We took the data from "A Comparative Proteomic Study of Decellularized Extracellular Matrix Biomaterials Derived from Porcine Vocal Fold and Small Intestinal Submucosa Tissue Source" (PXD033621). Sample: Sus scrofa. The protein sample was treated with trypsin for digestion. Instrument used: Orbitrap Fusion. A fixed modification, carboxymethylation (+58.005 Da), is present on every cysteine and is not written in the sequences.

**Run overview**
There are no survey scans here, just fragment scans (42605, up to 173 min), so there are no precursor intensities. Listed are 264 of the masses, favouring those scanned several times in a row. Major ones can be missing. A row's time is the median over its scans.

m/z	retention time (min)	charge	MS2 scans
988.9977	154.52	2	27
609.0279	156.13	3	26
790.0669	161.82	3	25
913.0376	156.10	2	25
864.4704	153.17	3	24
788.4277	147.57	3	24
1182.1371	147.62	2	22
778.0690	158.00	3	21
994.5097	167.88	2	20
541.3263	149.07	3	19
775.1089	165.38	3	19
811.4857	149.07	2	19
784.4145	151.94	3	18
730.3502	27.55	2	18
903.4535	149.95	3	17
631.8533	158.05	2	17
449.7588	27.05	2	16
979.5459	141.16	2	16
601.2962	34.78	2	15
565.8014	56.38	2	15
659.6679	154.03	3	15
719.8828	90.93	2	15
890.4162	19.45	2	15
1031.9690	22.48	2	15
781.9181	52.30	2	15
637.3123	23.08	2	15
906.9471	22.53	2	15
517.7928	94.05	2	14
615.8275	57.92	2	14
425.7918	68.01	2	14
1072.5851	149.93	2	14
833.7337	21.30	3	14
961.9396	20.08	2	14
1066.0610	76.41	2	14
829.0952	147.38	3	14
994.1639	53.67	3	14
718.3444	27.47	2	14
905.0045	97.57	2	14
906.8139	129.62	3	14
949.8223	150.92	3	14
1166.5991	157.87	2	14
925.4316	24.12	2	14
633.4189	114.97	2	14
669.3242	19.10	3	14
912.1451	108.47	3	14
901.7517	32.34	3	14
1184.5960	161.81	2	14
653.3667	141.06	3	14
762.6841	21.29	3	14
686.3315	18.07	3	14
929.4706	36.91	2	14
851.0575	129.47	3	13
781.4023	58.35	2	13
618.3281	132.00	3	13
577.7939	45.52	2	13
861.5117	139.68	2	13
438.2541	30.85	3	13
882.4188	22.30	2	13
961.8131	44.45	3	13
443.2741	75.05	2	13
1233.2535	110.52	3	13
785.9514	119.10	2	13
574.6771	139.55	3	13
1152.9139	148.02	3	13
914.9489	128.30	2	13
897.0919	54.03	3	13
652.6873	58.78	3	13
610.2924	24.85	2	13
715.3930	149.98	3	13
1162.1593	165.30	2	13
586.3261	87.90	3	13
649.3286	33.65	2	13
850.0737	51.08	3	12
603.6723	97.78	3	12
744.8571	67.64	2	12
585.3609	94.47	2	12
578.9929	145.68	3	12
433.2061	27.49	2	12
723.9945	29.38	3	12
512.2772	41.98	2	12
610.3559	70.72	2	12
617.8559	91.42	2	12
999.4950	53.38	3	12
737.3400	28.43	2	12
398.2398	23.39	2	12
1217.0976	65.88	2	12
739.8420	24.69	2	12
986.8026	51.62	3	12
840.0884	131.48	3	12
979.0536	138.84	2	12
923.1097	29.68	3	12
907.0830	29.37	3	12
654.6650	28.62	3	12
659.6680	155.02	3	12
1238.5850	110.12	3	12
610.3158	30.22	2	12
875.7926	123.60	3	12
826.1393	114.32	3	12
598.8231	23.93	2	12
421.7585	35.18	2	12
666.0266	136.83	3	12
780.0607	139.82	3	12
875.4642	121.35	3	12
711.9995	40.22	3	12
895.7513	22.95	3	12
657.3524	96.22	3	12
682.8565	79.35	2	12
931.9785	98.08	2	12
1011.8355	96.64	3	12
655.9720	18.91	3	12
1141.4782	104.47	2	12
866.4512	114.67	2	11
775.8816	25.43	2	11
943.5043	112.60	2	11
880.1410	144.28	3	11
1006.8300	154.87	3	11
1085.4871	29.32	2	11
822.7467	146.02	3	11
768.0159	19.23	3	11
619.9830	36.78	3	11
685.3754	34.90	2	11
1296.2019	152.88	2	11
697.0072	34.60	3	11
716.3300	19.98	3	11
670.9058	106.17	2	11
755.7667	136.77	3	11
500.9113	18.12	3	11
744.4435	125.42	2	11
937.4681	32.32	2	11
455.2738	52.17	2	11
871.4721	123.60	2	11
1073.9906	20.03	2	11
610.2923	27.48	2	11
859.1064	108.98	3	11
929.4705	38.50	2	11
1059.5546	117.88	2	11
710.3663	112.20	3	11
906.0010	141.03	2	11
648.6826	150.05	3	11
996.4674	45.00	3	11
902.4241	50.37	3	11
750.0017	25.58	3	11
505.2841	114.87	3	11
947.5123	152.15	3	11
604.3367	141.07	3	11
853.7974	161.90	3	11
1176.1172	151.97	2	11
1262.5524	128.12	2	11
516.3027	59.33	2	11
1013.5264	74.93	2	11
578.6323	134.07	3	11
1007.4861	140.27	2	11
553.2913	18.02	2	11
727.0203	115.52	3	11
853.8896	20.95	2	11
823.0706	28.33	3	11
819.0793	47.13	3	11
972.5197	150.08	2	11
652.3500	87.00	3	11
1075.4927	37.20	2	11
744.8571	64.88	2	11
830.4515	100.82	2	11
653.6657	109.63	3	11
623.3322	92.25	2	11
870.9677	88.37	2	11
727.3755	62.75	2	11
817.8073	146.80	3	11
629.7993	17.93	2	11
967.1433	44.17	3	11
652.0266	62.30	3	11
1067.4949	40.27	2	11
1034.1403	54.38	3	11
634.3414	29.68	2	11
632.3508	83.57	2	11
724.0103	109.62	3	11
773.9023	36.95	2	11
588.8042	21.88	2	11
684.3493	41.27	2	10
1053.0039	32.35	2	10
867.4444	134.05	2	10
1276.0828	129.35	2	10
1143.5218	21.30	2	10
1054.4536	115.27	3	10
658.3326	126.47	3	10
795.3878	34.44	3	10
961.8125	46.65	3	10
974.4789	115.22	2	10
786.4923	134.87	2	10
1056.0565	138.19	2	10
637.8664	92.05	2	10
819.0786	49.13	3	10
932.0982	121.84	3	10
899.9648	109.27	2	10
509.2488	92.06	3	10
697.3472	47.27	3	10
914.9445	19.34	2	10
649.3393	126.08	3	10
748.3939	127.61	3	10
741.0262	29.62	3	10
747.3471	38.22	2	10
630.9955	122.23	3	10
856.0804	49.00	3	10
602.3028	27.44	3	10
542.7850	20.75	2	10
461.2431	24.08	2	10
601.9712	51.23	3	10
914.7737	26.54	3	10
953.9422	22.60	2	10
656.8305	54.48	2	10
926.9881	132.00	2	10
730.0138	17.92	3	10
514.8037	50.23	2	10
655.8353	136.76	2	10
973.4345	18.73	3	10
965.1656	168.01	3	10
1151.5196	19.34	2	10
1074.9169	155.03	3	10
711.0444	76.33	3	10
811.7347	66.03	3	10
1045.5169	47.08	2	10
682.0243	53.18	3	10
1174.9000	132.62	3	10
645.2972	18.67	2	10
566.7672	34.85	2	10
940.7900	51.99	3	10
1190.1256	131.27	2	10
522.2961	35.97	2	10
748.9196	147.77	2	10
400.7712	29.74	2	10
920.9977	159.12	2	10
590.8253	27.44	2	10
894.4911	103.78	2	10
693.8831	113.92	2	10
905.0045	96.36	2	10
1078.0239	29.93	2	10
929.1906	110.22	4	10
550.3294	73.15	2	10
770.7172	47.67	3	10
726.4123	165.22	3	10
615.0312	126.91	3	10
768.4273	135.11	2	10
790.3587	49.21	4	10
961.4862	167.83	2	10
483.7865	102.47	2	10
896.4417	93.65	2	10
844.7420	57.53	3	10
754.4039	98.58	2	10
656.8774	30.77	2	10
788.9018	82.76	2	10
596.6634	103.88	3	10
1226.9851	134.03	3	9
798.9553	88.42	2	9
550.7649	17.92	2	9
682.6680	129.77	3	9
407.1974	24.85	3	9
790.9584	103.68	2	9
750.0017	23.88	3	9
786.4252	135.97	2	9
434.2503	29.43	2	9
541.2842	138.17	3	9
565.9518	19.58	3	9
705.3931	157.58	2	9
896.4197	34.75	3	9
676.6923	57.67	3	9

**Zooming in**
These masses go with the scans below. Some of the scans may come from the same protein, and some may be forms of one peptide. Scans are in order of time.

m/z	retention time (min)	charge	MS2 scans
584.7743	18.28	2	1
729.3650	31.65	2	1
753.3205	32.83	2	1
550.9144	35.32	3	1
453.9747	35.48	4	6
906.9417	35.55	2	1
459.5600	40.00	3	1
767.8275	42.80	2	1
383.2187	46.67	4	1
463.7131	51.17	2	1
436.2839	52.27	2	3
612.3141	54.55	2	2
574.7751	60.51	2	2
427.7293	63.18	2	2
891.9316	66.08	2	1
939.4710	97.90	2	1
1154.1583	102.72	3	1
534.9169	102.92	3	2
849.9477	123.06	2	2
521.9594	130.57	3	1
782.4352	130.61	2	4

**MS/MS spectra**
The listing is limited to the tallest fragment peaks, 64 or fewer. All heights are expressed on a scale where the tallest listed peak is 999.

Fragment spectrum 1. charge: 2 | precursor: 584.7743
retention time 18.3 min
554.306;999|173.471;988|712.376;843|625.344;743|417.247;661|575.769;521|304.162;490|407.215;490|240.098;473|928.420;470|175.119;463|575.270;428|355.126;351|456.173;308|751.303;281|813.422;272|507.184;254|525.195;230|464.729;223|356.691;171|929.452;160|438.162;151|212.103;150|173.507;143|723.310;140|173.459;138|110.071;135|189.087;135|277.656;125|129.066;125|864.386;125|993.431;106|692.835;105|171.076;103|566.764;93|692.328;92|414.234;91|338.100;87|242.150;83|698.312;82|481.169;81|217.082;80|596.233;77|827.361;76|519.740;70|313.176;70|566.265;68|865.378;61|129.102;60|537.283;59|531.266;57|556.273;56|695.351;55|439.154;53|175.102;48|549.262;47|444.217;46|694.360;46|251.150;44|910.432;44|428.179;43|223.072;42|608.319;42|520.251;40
Candidate: unknown

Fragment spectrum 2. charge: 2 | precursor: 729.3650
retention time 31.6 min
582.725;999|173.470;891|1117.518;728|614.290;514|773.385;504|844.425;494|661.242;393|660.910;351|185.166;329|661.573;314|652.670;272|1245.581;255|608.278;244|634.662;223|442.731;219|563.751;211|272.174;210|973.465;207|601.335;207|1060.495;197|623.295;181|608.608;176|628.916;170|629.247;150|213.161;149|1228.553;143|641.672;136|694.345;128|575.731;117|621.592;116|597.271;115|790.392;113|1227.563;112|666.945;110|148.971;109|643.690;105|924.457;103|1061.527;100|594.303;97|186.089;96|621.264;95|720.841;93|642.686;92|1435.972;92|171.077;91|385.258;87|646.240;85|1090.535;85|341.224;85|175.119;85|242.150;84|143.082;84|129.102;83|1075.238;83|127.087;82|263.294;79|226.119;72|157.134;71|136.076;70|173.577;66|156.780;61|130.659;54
Candidate: VIQGSEAGDSELPR
Probability correct: 0.99
From: Synaptopodin-2 (SYNPO2, A0A4X1V8J5)
Annotation: 175.119 y1+, 272.174 y2+, 385.258 y3+, 601.335 y5+, 773.385 y7+, 844.425 y8+, 973.465 y9+, 1060.495 y10+, 1117.518 y11+, 1245.581 y12+, 623.295 y12++, 213.161 b2+, 341.224 b3+, 1227.563 y12-H2O+, 1228.553 y12-NH3+, 614.290 y12-H2O++, 185.166 a2+

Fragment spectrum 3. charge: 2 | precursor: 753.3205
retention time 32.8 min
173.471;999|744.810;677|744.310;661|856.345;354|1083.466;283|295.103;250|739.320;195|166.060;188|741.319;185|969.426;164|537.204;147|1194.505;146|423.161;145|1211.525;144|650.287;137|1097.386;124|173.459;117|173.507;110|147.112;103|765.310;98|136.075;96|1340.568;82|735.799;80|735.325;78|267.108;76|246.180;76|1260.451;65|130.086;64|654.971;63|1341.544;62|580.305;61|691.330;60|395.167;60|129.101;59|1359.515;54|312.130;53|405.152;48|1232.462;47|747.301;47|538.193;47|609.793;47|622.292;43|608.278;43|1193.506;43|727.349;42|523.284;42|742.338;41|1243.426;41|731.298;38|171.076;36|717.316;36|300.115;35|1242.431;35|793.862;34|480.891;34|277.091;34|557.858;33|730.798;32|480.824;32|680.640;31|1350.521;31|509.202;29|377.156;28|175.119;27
Candidate: (fo)-HEQNIDCGGGYVK
Probability correct: 0.85
From: Calreticulin (CALR, P28491)
Annotation: 147.112 y1+, 246.180 y2+, 523.284 y5+, 580.305 y6+, 741.319 y7+, 856.345 y8+, 969.426 y9+, 1083.466 y10+, 1211.525 y11+, 1340.568 y12+, 166.060 b1+, 295.103 b2+, 423.161 b3+, 537.204 b4+, 650.287 b5+, 765.310 b6+, 1097.386 b10+, 1260.451 b11+, 1359.515 b12+, 129.101 y1-H2O+, 130.086 y1-NH3+, 1193.506 y11-H2O+, 1194.505 y11-NH3+, 277.091 b2-H2O+, 405.152 b3-H2O+, 747.301 b6-H2O+, 1242.431 b11-H2O+, 1243.426 b11-NH3+, 267.108 a2+, 395.167 a3+, 622.292 a5+, 1232.462 a11+, 744.310 precursor-H2O++, 744.810 precursor-NH3++, 136.075 Y immonium

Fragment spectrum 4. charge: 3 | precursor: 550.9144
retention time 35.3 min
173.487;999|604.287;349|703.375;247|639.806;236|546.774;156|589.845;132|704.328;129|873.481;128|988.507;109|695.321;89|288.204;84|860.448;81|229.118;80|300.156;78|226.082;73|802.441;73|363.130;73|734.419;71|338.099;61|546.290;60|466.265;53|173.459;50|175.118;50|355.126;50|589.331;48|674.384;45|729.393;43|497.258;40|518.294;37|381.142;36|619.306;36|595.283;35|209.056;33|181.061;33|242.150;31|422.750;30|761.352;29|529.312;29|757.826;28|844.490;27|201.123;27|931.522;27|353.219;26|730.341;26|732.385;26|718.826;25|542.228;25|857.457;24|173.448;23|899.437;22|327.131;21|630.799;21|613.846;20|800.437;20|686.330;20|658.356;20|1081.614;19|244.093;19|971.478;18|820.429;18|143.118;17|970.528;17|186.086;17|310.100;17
Candidate: ENEADCSGLKEELR
Probability correct: 0.99
From: Glutathione S-transferase omega-1 (GSTO1, Q9N1F5)
Annotation: 175.118 y1+, 288.204 y2+, 546.290 y4+, 674.384 y5+, 844.490 y7+, 422.750 y7++, 931.522 y8+, 466.265 y8++, 546.774 y9++, 604.287 y10++, 639.806 y11++, 704.328 y12++, 761.352 y13++, 244.093 b2+, 595.283 y10-H2O++, 630.799 y11-H2O++, 695.321 y12-H2O++, 226.082 b2-H2O+, 355.126 b3-H2O+
Likely also present: GQAAVKQLQAEGLSPR (3+, m/z 551.64): 186.086 b2+, 529.312 y5+, 658.356 y6+, 729.393 y7+, 970.528 y9+

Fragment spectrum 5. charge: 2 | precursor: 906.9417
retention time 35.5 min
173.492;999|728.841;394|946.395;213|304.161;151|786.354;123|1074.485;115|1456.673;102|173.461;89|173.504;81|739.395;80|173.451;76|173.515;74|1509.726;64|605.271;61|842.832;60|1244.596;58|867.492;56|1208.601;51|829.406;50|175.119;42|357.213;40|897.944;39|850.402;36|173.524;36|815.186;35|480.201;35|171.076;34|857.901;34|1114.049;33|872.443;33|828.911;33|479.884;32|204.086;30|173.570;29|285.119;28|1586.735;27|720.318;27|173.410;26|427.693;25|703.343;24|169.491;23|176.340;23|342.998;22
Candidate: IKDPDAVKPEDWDER
Probability correct: 0.99
From: Calreticulin (CALR, P28491)
Annotation: 175.119 y1+, 304.161 y2+, 605.271 y4+, 946.395 y7+, 1074.485 y8+, 1244.596 y10+, 1456.673 y12+, 728.841 y12++, 786.354 y13++, 850.402 y14++, 357.213 b3+, 739.395 b7+, 867.492 b8+, 1208.601 b11+, 1509.726 b13+, 720.318 y12-NH3++, 897.944 precursor-H2O++

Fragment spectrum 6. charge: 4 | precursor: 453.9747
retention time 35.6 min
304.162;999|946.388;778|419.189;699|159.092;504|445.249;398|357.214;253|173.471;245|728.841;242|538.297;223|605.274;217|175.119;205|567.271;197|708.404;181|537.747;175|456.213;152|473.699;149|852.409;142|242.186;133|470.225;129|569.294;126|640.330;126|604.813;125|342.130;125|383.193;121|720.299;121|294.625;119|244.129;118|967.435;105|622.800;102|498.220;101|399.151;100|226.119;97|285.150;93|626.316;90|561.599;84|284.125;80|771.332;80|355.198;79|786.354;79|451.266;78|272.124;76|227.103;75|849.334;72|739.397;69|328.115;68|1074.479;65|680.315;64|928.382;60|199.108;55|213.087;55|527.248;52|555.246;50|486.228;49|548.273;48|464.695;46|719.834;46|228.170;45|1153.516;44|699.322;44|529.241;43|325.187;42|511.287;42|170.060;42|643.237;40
The same neutral mass as scan 5, in a different charge state and at about the same time. Shared peaks include that scan's b7+, y1+, y2+, y4+, y7+, y8+, y12++ and y13++.
Candidate: IKDPDAVKPEDWDER
Probability correct: 0.99
From: Calreticulin (CALR, P28491)
Annotation: 175.119 y1+, 304.162 y2+, 419.189 y3+, 605.274 y4+, 720.299 y5+, 849.334 y6+, 946.388 y7+, 473.699 y7++, 1074.479 y8+, 537.747 y8++, 622.800 y10++, 680.315 y11++, 728.841 y12++, 486.228 y12+++, 786.354 y13++, 567.271 y14+++, 242.186 b2+, 357.214 b3+, 569.294 b5+, 285.150 b5++, 640.330 b6+, 739.397 b7+, 604.813 b11++, 294.625 y4-NH3++, 928.382 y7-H2O+, 464.695 y7-H2O++, 719.834 y12-H2O++, 538.297 b10-H2O++, 199.108 internal-PE-CO, 213.087 internal-DP, 227.103 internal-PE, 228.170 internal-VK, 244.129 internal-KD, 284.125 internal-PDA, 328.115 internal-DPD, 342.130 internal-PED, 355.198 internal-KPE, 383.193 internal-PDAV, 399.151 internal-DPDA, 470.225 internal-KPED, 511.287 internal-PDAVK, 643.237 internal-PEDWD, 159.092 W immonium

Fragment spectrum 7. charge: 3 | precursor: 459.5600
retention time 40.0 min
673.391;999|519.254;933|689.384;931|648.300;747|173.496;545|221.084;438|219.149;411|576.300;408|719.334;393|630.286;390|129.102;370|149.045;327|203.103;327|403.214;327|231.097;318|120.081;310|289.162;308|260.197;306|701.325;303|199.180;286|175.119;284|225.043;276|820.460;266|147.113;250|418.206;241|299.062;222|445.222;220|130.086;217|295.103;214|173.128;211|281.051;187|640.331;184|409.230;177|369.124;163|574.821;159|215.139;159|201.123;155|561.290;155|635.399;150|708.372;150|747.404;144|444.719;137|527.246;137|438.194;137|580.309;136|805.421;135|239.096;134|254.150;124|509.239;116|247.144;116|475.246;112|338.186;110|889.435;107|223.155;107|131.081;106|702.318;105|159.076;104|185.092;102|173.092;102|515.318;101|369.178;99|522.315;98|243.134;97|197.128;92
Candidate: ASLEGSLAETENR
Probability correct: 0.99
From: Keratin, type I cytoskeletal 17 (LOC100737113, A0A8D0RIM4) (or a close relative)
Annotation: 175.119 y1+, 289.162 y2+, 418.206 y3+, 519.254 y4+, 648.300 y5+, 719.334 y6+, 369.178 y10+++, 159.076 b2+, 630.286 y5-H2O+, 701.325 y6-H2O+, 254.150 b3-H2O+, 527.246 b6-H2O+, 640.331 b7-H2O+, 131.081 a2+

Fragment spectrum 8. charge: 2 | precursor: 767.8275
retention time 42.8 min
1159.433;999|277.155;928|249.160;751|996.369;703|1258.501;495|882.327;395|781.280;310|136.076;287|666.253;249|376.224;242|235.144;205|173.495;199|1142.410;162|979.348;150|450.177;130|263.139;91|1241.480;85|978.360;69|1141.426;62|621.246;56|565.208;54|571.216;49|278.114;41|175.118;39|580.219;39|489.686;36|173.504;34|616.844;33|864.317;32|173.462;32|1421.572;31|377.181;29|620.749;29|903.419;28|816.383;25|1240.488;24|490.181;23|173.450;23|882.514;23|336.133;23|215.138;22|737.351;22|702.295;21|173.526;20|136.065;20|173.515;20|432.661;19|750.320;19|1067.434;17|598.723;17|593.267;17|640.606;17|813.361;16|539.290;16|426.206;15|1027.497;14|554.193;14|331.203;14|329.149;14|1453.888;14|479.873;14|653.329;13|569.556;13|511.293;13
Candidate: LYVYNTDTDNCR
Probability correct: 0.99
From: Golgi reassembly stacking protein 2 (GORASP2, A0A8D1JP67)
Annotation: 175.118 y1+, 336.133 y2+, 450.177 y3+, 565.208 y4+, 666.253 y5+, 781.280 y6+, 882.327 y7+, 996.369 y8+, 1159.433 y9+, 580.219 y9++, 1258.501 y10+, 1421.572 y11+, 277.155 b2+, 376.224 b3+, 539.290 b4+, 653.329 b5+, 864.317 y7-H2O+, 432.661 y7-H2O++, 978.360 y8-H2O+, 979.348 y8-NH3+, 489.686 y8-H2O++, 1141.426 y9-H2O+, 1142.410 y9-NH3+, 571.216 y9-H2O++, 1240.488 y10-H2O+, 1241.480 y10-NH3+, 620.749 y10-H2O++, 621.246 y10-NH3++, 737.351 b6-NH3+, 249.160 a2+, 511.293 a4+, 235.144 internal-YV-CO, 263.139 internal-YV, 278.114 internal-YN, 377.181 internal-VYN, 426.206 internal-YVY, 136.076 Y immonium

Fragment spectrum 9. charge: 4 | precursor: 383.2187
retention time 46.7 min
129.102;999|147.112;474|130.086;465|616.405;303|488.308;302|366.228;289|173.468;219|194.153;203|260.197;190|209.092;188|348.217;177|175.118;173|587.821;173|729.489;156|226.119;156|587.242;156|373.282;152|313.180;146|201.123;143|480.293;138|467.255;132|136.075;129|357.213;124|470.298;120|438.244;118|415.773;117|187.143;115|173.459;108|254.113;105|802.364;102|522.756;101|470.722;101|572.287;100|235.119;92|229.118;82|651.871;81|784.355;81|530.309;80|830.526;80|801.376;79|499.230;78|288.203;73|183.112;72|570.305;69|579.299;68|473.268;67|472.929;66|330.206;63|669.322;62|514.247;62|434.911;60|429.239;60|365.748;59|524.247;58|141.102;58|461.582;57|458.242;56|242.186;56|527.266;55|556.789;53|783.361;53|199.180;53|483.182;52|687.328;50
Candidate: LNKDNDTLKDLLK
Probability correct: 0.99
From: Golgi reassembly stacking protein 2 (GORASP2, A0A8D1JP67)
Annotation: 147.112 y1+, 260.197 y2+, 373.282 y3+, 187.143 y3++, 488.308 y4+, 616.405 y5+, 729.489 y6+, 830.526 y7+, 415.773 y7++, 530.309 y9++, 587.821 y10++, 651.871 y11++, 434.911 y11+++, 472.929 y12+++, 801.376 b7+, 579.299 b10++, 129.102 y1-H2O+, 130.086 y1-NH3+, 242.186 y2-H2O+, 470.298 y4-H2O+, 783.361 b7-H2O+, 784.355 b7-NH3+, 357.213 internal-LKD, 473.268 y12+++ isotope

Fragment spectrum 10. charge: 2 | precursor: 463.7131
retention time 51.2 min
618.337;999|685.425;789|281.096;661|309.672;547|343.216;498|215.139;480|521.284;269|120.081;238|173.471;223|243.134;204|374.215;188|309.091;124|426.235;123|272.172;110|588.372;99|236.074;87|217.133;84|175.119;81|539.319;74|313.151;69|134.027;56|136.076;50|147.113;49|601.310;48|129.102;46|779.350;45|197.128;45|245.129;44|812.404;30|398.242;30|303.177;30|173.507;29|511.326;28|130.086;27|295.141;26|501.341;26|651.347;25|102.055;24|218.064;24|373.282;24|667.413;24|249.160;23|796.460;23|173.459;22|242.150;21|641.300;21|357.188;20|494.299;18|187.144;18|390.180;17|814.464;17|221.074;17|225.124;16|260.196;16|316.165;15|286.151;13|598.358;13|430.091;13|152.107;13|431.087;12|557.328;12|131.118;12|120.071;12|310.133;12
Candidate: FCPFAQR
Probability correct: 0.99
From: Glutathione S-transferase omega-1 (GSTO1, Q9N1F5)
Annotation: 175.119 y1+, 303.177 y2+, 374.215 y3+, 521.284 y4+, 618.337 y5+, 309.672 y5++, 779.350 y6+, 390.180 y6++, 309.091 b2+, 286.151 y2-NH3+, 357.188 y3-NH3+, 601.310 y5-NH3+, 281.096 a2+, 217.133 internal-PF-CO, 245.129 internal-PF, 316.165 internal-PFA, 120.081 F immonium

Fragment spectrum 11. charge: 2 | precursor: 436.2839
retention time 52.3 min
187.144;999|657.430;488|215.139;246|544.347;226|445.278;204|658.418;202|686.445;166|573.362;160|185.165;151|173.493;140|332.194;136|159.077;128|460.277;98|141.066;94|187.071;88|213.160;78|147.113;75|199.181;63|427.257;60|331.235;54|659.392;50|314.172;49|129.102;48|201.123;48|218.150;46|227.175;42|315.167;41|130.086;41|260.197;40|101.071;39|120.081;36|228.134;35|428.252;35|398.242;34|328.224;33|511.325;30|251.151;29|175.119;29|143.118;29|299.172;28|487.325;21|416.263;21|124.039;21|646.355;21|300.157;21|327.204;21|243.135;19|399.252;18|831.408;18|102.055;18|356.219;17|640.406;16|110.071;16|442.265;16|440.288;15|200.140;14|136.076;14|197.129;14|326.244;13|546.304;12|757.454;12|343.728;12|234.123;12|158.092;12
Candidate: TLLVLNAK
Probability correct: 0.99
From: Glutathione S-transferase omega-1 (GSTO1, Q9N1F5)
Annotation: 147.113 y1+, 218.150 y2+, 332.194 y3+, 445.278 y4+, 544.347 y5+, 657.430 y6+, 215.139 b2+, 328.224 b3+, 129.102 y1-H2O+, 130.086 y1-NH3+, 200.140 y2-H2O+, 201.123 y2-NH3+, 315.167 y3-NH3+, 428.252 y4-NH3+, 640.406 y6-NH3+, 197.129 b2-H2O+, 187.144 a2+, 185.165 internal-LV-CO, 199.181 internal-LL-CO, 213.160 internal-LV, 227.175 internal-LL, 228.134 internal-LN, 299.172 internal-LNA, 326.244 internal-LLV, 327.204 internal-VLN, 398.242 internal-VLNA, 440.288 internal-LVLN

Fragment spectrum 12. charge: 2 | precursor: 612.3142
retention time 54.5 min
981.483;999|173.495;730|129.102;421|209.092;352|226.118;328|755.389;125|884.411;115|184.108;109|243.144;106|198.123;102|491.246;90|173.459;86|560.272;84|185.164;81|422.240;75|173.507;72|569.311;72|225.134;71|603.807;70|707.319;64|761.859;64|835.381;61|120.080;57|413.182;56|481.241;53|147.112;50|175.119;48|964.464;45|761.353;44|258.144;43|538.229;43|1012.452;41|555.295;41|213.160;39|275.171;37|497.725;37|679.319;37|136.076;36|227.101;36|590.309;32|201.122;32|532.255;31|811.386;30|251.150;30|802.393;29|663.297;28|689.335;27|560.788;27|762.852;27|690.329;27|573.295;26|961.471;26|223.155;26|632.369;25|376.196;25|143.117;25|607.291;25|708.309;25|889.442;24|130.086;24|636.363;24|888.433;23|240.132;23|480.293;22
Candidate: NKPEWFFQK
Probability correct: 0.99
From: Glutathione S-transferase omega-1 (GSTO1, Q9N1F5)
Annotation: 147.112 y1+, 275.171 y2+, 422.240 y3+, 569.311 y4+, 755.389 y5+, 981.483 y7+, 491.246 y7++, 555.295 y8++, 243.144 b2+, 802.393 b6+, 129.102 y1-H2O+, 130.086 y1-NH3+, 258.144 y2-NH3+, 964.464 y7-NH3+, 225.134 b2-H2O+, 226.118 b2-NH3+, 603.807 precursor-NH3++, 413.182 internal-PEW, 707.319 internal-PEWFF, 835.381 internal-PEWFFQ, 120.080 F immonium

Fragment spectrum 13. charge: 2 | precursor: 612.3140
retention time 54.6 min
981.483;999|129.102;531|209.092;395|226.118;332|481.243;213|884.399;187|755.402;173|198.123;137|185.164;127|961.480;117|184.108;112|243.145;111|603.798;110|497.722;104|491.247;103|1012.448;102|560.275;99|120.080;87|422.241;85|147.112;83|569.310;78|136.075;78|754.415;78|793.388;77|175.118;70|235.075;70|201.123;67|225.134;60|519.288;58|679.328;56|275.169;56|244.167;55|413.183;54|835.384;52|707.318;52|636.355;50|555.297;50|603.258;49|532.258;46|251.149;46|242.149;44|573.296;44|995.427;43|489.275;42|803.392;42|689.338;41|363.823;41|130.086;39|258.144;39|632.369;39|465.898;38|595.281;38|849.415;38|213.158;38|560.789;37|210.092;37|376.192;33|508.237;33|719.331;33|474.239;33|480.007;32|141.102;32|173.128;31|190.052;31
The same precursor as scan 12 and at about the same time. Recurring here: scan 12's y1+, y2+, y3+, y4+, y5+, y7+, y7++ and y8++.
Candidate: NKPEWFFQK
Probability correct: 0.99
From: Glutathione S-transferase omega-1 (GSTO1, Q9N1F5)
Annotation: 147.112 y1+, 275.169 y2+, 422.241 y3+, 569.310 y4+, 755.402 y5+, 981.483 y7+, 491.247 y7++, 555.297 y8++, 243.145 b2+, 129.102 y1-H2O+, 130.086 y1-NH3+, 258.144 y2-NH3+, 225.134 b2-H2O+, 226.118 b2-NH3+, 603.798 precursor-NH3++, 413.183 internal-PEW, 707.318 internal-PEWFF, 835.384 internal-PEWFFQ, 120.080 F immonium

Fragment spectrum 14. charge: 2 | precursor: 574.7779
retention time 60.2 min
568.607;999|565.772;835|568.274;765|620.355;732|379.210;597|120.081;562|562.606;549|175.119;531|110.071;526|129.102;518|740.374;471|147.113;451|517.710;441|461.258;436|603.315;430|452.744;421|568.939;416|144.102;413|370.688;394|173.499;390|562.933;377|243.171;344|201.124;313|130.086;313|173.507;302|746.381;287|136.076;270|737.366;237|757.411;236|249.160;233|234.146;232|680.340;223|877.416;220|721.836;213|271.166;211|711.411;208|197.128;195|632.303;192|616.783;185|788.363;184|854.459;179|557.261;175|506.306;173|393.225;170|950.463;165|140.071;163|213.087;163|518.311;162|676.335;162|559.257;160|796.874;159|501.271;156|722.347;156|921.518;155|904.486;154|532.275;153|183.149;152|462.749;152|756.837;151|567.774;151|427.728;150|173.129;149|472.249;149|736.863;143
Candidate: EDFHNLFAR
Probability correct: 0.99
From: Kelch like family member 23 (SSB, A0A8D1RS28)
Annotation: 175.119 y1+, 393.225 y3+, 506.306 y4+, 620.355 y5+, 757.411 y6+, 379.210 y6++, 904.486 y7+, 452.744 y7++, 565.772 precursor-H2O++, 110.071 H immonium, 120.081 F immonium

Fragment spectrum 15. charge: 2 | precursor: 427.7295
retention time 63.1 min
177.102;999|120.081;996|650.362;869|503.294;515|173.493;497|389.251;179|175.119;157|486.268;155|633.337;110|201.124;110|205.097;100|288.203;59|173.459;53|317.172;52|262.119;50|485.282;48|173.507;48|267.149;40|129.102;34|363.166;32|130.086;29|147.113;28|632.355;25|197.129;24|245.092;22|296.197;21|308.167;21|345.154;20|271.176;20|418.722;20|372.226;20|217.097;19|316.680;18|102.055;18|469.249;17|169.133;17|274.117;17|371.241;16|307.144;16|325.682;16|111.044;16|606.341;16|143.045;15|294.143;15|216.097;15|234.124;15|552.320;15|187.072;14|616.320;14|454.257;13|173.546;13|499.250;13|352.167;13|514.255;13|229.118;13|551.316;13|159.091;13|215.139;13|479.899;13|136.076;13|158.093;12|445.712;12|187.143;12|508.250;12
Candidate: GFFNTLR
Probability correct: 0.99
From: Dehydrogenase/reductase 7 (DHRS7, A0A4X1W7G7)
Annotation: 175.119 y1+, 288.203 y2+, 389.251 y3+, 503.294 y4+, 650.362 y5+, 325.682 y5++, 205.097 b2+, 352.167 b3+, 158.093 y1-NH3+, 271.176 y2-NH3+, 371.241 y3-H2O+, 372.226 y3-NH3+, 485.282 y4-H2O+, 486.268 y4-NH3+, 632.355 y5-H2O+, 633.337 y5-NH3+, 316.680 y5-H2O++, 317.172 y5-NH3++, 177.102 a2+, 418.722 precursor-H2O++, 187.143 internal-TL-CO, 197.129 internal-TL-H2O, 215.139 internal-TL, 216.097 internal-NT, 234.124 internal-FN-CO, 262.119 internal-FN, 345.154 internal-FNT-H2O, 363.166 internal-FNT, 120.081 F immonium

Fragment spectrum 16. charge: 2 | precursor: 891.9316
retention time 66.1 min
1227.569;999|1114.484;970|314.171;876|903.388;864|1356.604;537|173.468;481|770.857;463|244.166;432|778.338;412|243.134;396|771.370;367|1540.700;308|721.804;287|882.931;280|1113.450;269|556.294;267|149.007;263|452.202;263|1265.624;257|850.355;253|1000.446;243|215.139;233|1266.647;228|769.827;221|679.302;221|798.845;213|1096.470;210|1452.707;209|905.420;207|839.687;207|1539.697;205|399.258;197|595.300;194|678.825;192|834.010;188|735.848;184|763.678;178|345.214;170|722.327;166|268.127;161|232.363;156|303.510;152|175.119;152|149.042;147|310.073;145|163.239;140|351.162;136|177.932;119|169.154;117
Candidate: LEALELNECIDHTPK
Probability correct: 0.99
From: Glutathione S-transferase omega-1 (GSTO1, Q9N1F5)
Annotation: 244.166 y2+, 345.214 y3+, 1000.446 y8+, 1114.484 y9+, 1227.569 y10+, 1356.604 y11+, 243.134 b2+, 314.171 b3+, 556.294 b5+, 1539.697 b13+, 1096.470 y9-H2O+, 215.139 a2+, 882.931 precursor-H2O++, 1540.700 b13+ isotope

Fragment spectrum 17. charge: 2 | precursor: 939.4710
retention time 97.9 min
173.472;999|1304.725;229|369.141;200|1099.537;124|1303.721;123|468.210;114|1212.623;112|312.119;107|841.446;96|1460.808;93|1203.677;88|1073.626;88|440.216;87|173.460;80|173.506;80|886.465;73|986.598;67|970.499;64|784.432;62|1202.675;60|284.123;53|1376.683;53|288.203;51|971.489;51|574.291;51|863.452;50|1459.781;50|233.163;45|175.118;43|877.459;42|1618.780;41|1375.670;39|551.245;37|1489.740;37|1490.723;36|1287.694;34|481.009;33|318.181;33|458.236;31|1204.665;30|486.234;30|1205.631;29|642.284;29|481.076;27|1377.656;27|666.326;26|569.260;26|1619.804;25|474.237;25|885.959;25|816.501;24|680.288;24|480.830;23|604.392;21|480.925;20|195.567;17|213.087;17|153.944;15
Candidate: FLGANYLEEGPIGNDIR
Probability correct: 0.99
From: AMP deaminase (AMPD1, A0A8D1MIJ2)
Annotation: 175.118 y1+, 288.203 y2+, 574.291 y5+, 784.432 y7+, 841.446 y8+, 970.499 y9+, 1099.537 y10+, 1212.623 y11+, 1375.670 y12+, 1489.740 y13+, 318.181 b3+, 666.326 b6+, 486.234 b5-NH3+, 233.163 a2+, 1376.683 y12+ isotope

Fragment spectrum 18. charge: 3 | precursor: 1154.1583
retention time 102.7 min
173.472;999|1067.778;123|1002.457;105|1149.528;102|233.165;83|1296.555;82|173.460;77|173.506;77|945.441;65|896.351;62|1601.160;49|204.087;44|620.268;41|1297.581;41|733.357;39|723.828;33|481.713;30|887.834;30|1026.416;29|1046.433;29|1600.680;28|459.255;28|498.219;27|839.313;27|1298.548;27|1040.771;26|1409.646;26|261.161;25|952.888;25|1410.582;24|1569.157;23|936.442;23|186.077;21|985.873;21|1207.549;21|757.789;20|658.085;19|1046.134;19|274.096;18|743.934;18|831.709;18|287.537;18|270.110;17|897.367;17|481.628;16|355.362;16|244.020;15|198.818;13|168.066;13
Candidate: LFPDGLDQTDM(ox)HGDSEYNIM(ox)FGPDICGPGTK
Probability correct: 0.90
From: Calreticulin (CALR, P28491)
Annotation: 459.255 y5+, 620.268 y6+, 733.357 y7+, 945.441 y9+, 1002.457 y10+, 1149.528 y11+, 1296.555 y12+, 1409.646 y13+, 1600.680 y29++, 261.161 b2+, 1026.416 b18++, 1298.548 b23-NH3++, 233.165 a2+, 270.110 internal-PDG, 498.219 internal-PDGLD

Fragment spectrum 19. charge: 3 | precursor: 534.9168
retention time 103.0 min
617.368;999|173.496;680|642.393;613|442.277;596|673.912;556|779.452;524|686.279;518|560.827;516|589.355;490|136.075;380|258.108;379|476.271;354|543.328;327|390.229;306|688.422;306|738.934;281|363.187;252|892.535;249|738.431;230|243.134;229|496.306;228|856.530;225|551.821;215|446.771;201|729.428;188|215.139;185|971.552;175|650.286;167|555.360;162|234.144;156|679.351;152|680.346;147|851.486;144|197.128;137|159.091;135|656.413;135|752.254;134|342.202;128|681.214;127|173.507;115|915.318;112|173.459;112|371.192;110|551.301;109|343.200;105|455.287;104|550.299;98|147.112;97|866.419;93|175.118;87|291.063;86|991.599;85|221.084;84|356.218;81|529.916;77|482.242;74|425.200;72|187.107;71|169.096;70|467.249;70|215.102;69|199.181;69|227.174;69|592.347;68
Candidate: CEFQDAYVLLSEK
Probability correct: 0.98
From: 60 kDa heat shock protein, mitochondrial (F1SMZ7)
Annotation: 147.112 y1+, 363.187 y3+, 476.271 y4+, 589.355 y5+, 688.422 y6+, 851.486 y7+, 291.063 b2+, 681.214 b5+, 752.254 b6+, 915.318 b7+, 136.075 Y immonium

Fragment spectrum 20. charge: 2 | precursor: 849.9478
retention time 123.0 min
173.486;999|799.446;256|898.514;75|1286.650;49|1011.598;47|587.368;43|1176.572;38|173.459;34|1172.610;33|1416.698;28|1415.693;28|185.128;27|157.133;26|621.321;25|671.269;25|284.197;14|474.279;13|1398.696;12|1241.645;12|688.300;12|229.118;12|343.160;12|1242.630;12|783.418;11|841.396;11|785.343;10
Candidate: ALVENCLVPDLWIR
Probability correct: 0.99
From: Spliceosome associated factor 3, U4/U6 recycling protein (A0A8D0TTQ9)
Annotation: 474.279 y3+, 587.368 y4+, 799.446 y6+, 898.514 y7+, 1011.598 y8+, 1172.610 y9+, 1286.650 y10+, 1415.693 y11+, 185.128 b2+, 284.197 b3+, 688.300 b6+, 671.269 b6-NH3+, 157.133 a2+, 343.160 internal-VEN, 1416.698 y11+ isotope

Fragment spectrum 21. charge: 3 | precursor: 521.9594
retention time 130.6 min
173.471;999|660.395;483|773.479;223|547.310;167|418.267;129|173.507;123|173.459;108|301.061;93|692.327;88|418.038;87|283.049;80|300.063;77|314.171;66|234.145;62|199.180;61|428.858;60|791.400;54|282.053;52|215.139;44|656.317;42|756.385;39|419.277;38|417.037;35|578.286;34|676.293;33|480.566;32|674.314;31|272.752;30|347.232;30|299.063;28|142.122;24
Candidate: LTTDFNVIIEALSK
Probability correct: 0.99
From: Kelch like family member 23 (SSB, A0A8D1RS28)
Annotation: 234.145 y2+, 347.232 y3+, 418.267 y4+, 547.310 y5+, 660.395 y6+, 773.479 y7+, 215.139 b2+, 578.286 b5+, 692.327 b6+, 791.400 b7+, 674.314 b6-H2O+, 314.171 internal-IEA

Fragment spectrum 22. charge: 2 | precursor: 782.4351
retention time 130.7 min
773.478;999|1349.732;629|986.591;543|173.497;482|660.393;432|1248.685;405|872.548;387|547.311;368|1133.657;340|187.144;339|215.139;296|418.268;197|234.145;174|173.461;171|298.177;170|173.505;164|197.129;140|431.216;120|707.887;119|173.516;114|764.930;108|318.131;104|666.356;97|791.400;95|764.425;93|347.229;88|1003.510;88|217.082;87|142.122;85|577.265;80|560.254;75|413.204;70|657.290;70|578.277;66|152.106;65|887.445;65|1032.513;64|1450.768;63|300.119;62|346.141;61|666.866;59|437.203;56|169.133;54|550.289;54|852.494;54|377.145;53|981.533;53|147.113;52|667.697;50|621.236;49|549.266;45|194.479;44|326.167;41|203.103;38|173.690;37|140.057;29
The same neutral mass as scan 21, at another charge and at about the same time. The peaks in common include that scan's b5+, b7+, y2+, y3+, y4+, y5+, y6+ and y7+.
Candidate: LTTDFNVIIEALSK
Probability correct: 0.99
From: Kelch like family member 23 (SSB, A0A8D1RS28)
Annotation: 147.113 y1+, 234.145 y2+, 347.229 y3+, 418.268 y4+, 547.311 y5+, 660.393 y6+, 773.478 y7+, 872.548 y8+, 986.591 y9+, 1133.657 y10+, 1248.685 y11+, 1349.732 y12+, 1450.768 y13+, 215.139 b2+, 431.216 b4+, 578.277 b5+, 791.400 b7+, 197.129 b2-H2O+, 298.177 b3-H2O+, 413.204 b4-H2O+, 887.445 b8-NH3+, 187.144 a2+, 550.289 a5+, 203.103 internal-TT, 217.082 internal-TD, 300.119 internal-TTD-H2O, 318.131 internal-TTD, 377.145 internal-DFN

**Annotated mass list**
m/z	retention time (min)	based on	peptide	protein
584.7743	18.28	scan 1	unlabelled	-
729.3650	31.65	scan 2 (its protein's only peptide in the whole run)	VIQGSEAGDSELPR	SYNPO2 (rests on one peptide)
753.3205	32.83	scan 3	(fo)-HEQNIDCGGGYVK	CALR
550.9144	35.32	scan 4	ENEADCSGLKEELR	GSTO1
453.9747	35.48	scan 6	IKDPDAVKPEDWDER	CALR
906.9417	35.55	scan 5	IKDPDAVKPEDWDER	CALR
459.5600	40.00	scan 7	ASLEGSLAETENR	Keratin, type I cytoskeletal 17 (A0A8D0RIM4) (or a close relative)
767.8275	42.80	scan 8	LYVYNTDTDNCR	GORASP2
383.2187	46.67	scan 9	LNKDNDTLKDLLK	GORASP2
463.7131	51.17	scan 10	FCPFAQR	GSTO1
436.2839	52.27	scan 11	TLLVLNAK	GSTO1
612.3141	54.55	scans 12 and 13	NKPEWFFQK	GSTO1
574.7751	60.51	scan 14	EDFHNLFAR	SSB
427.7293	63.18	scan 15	GFFNTLR	DHRS7
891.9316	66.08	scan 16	LEALELNECIDHTPK	GSTO1
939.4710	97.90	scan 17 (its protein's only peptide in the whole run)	FLGANYLEEGPIGNDIR	AMPD1 (rests on one peptide)
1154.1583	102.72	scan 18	LFPDGLDQTDM(ox)HGDSEYNIM(ox)FGPDICGPGTK	CALR
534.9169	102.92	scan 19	CEFQDAYVLLSEK	60 kDa heat shock protein, mitochondrial (F1SMZ7)
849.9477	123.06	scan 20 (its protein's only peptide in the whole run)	ALVENCLVPDLWIR	Spliceosome associated factor 3, U4/U6 recycling protein (A0A8D0TTQ9) (rests on one peptide)
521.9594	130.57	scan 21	LTTDFNVIIEALSK	SSB
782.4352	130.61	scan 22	LTTDFNVIIEALSK	SSB

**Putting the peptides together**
- Scans 3, 5, 6 and 18: 3 peptides of Calreticulin (CALR, P28491). These scans cover residues 99-142 and 208-222 of its 417 residues.
- Scans 4, 10, 11, 12, 13 and 16: 5 peptides of Glutathione S-transferase omega-1 (GSTO1, Q9N1F5). These scans cover residues 31-45, 58-66, 134-147 and 184-198 of its 241 residues.
- Scans 8 and 9: 2 peptides of Golgi reassembly stacking protein 2 (GORASP2, A0A8D1JP67). These scans cover residues 48-60 and 163-174 of its 452 residues.
- Scans 14, 21 and 22: 2 peptides of Kelch like family member 23 (SSB, A0A8D1RS28). These scans cover residues 108-121 and 293-301 of its 448 residues.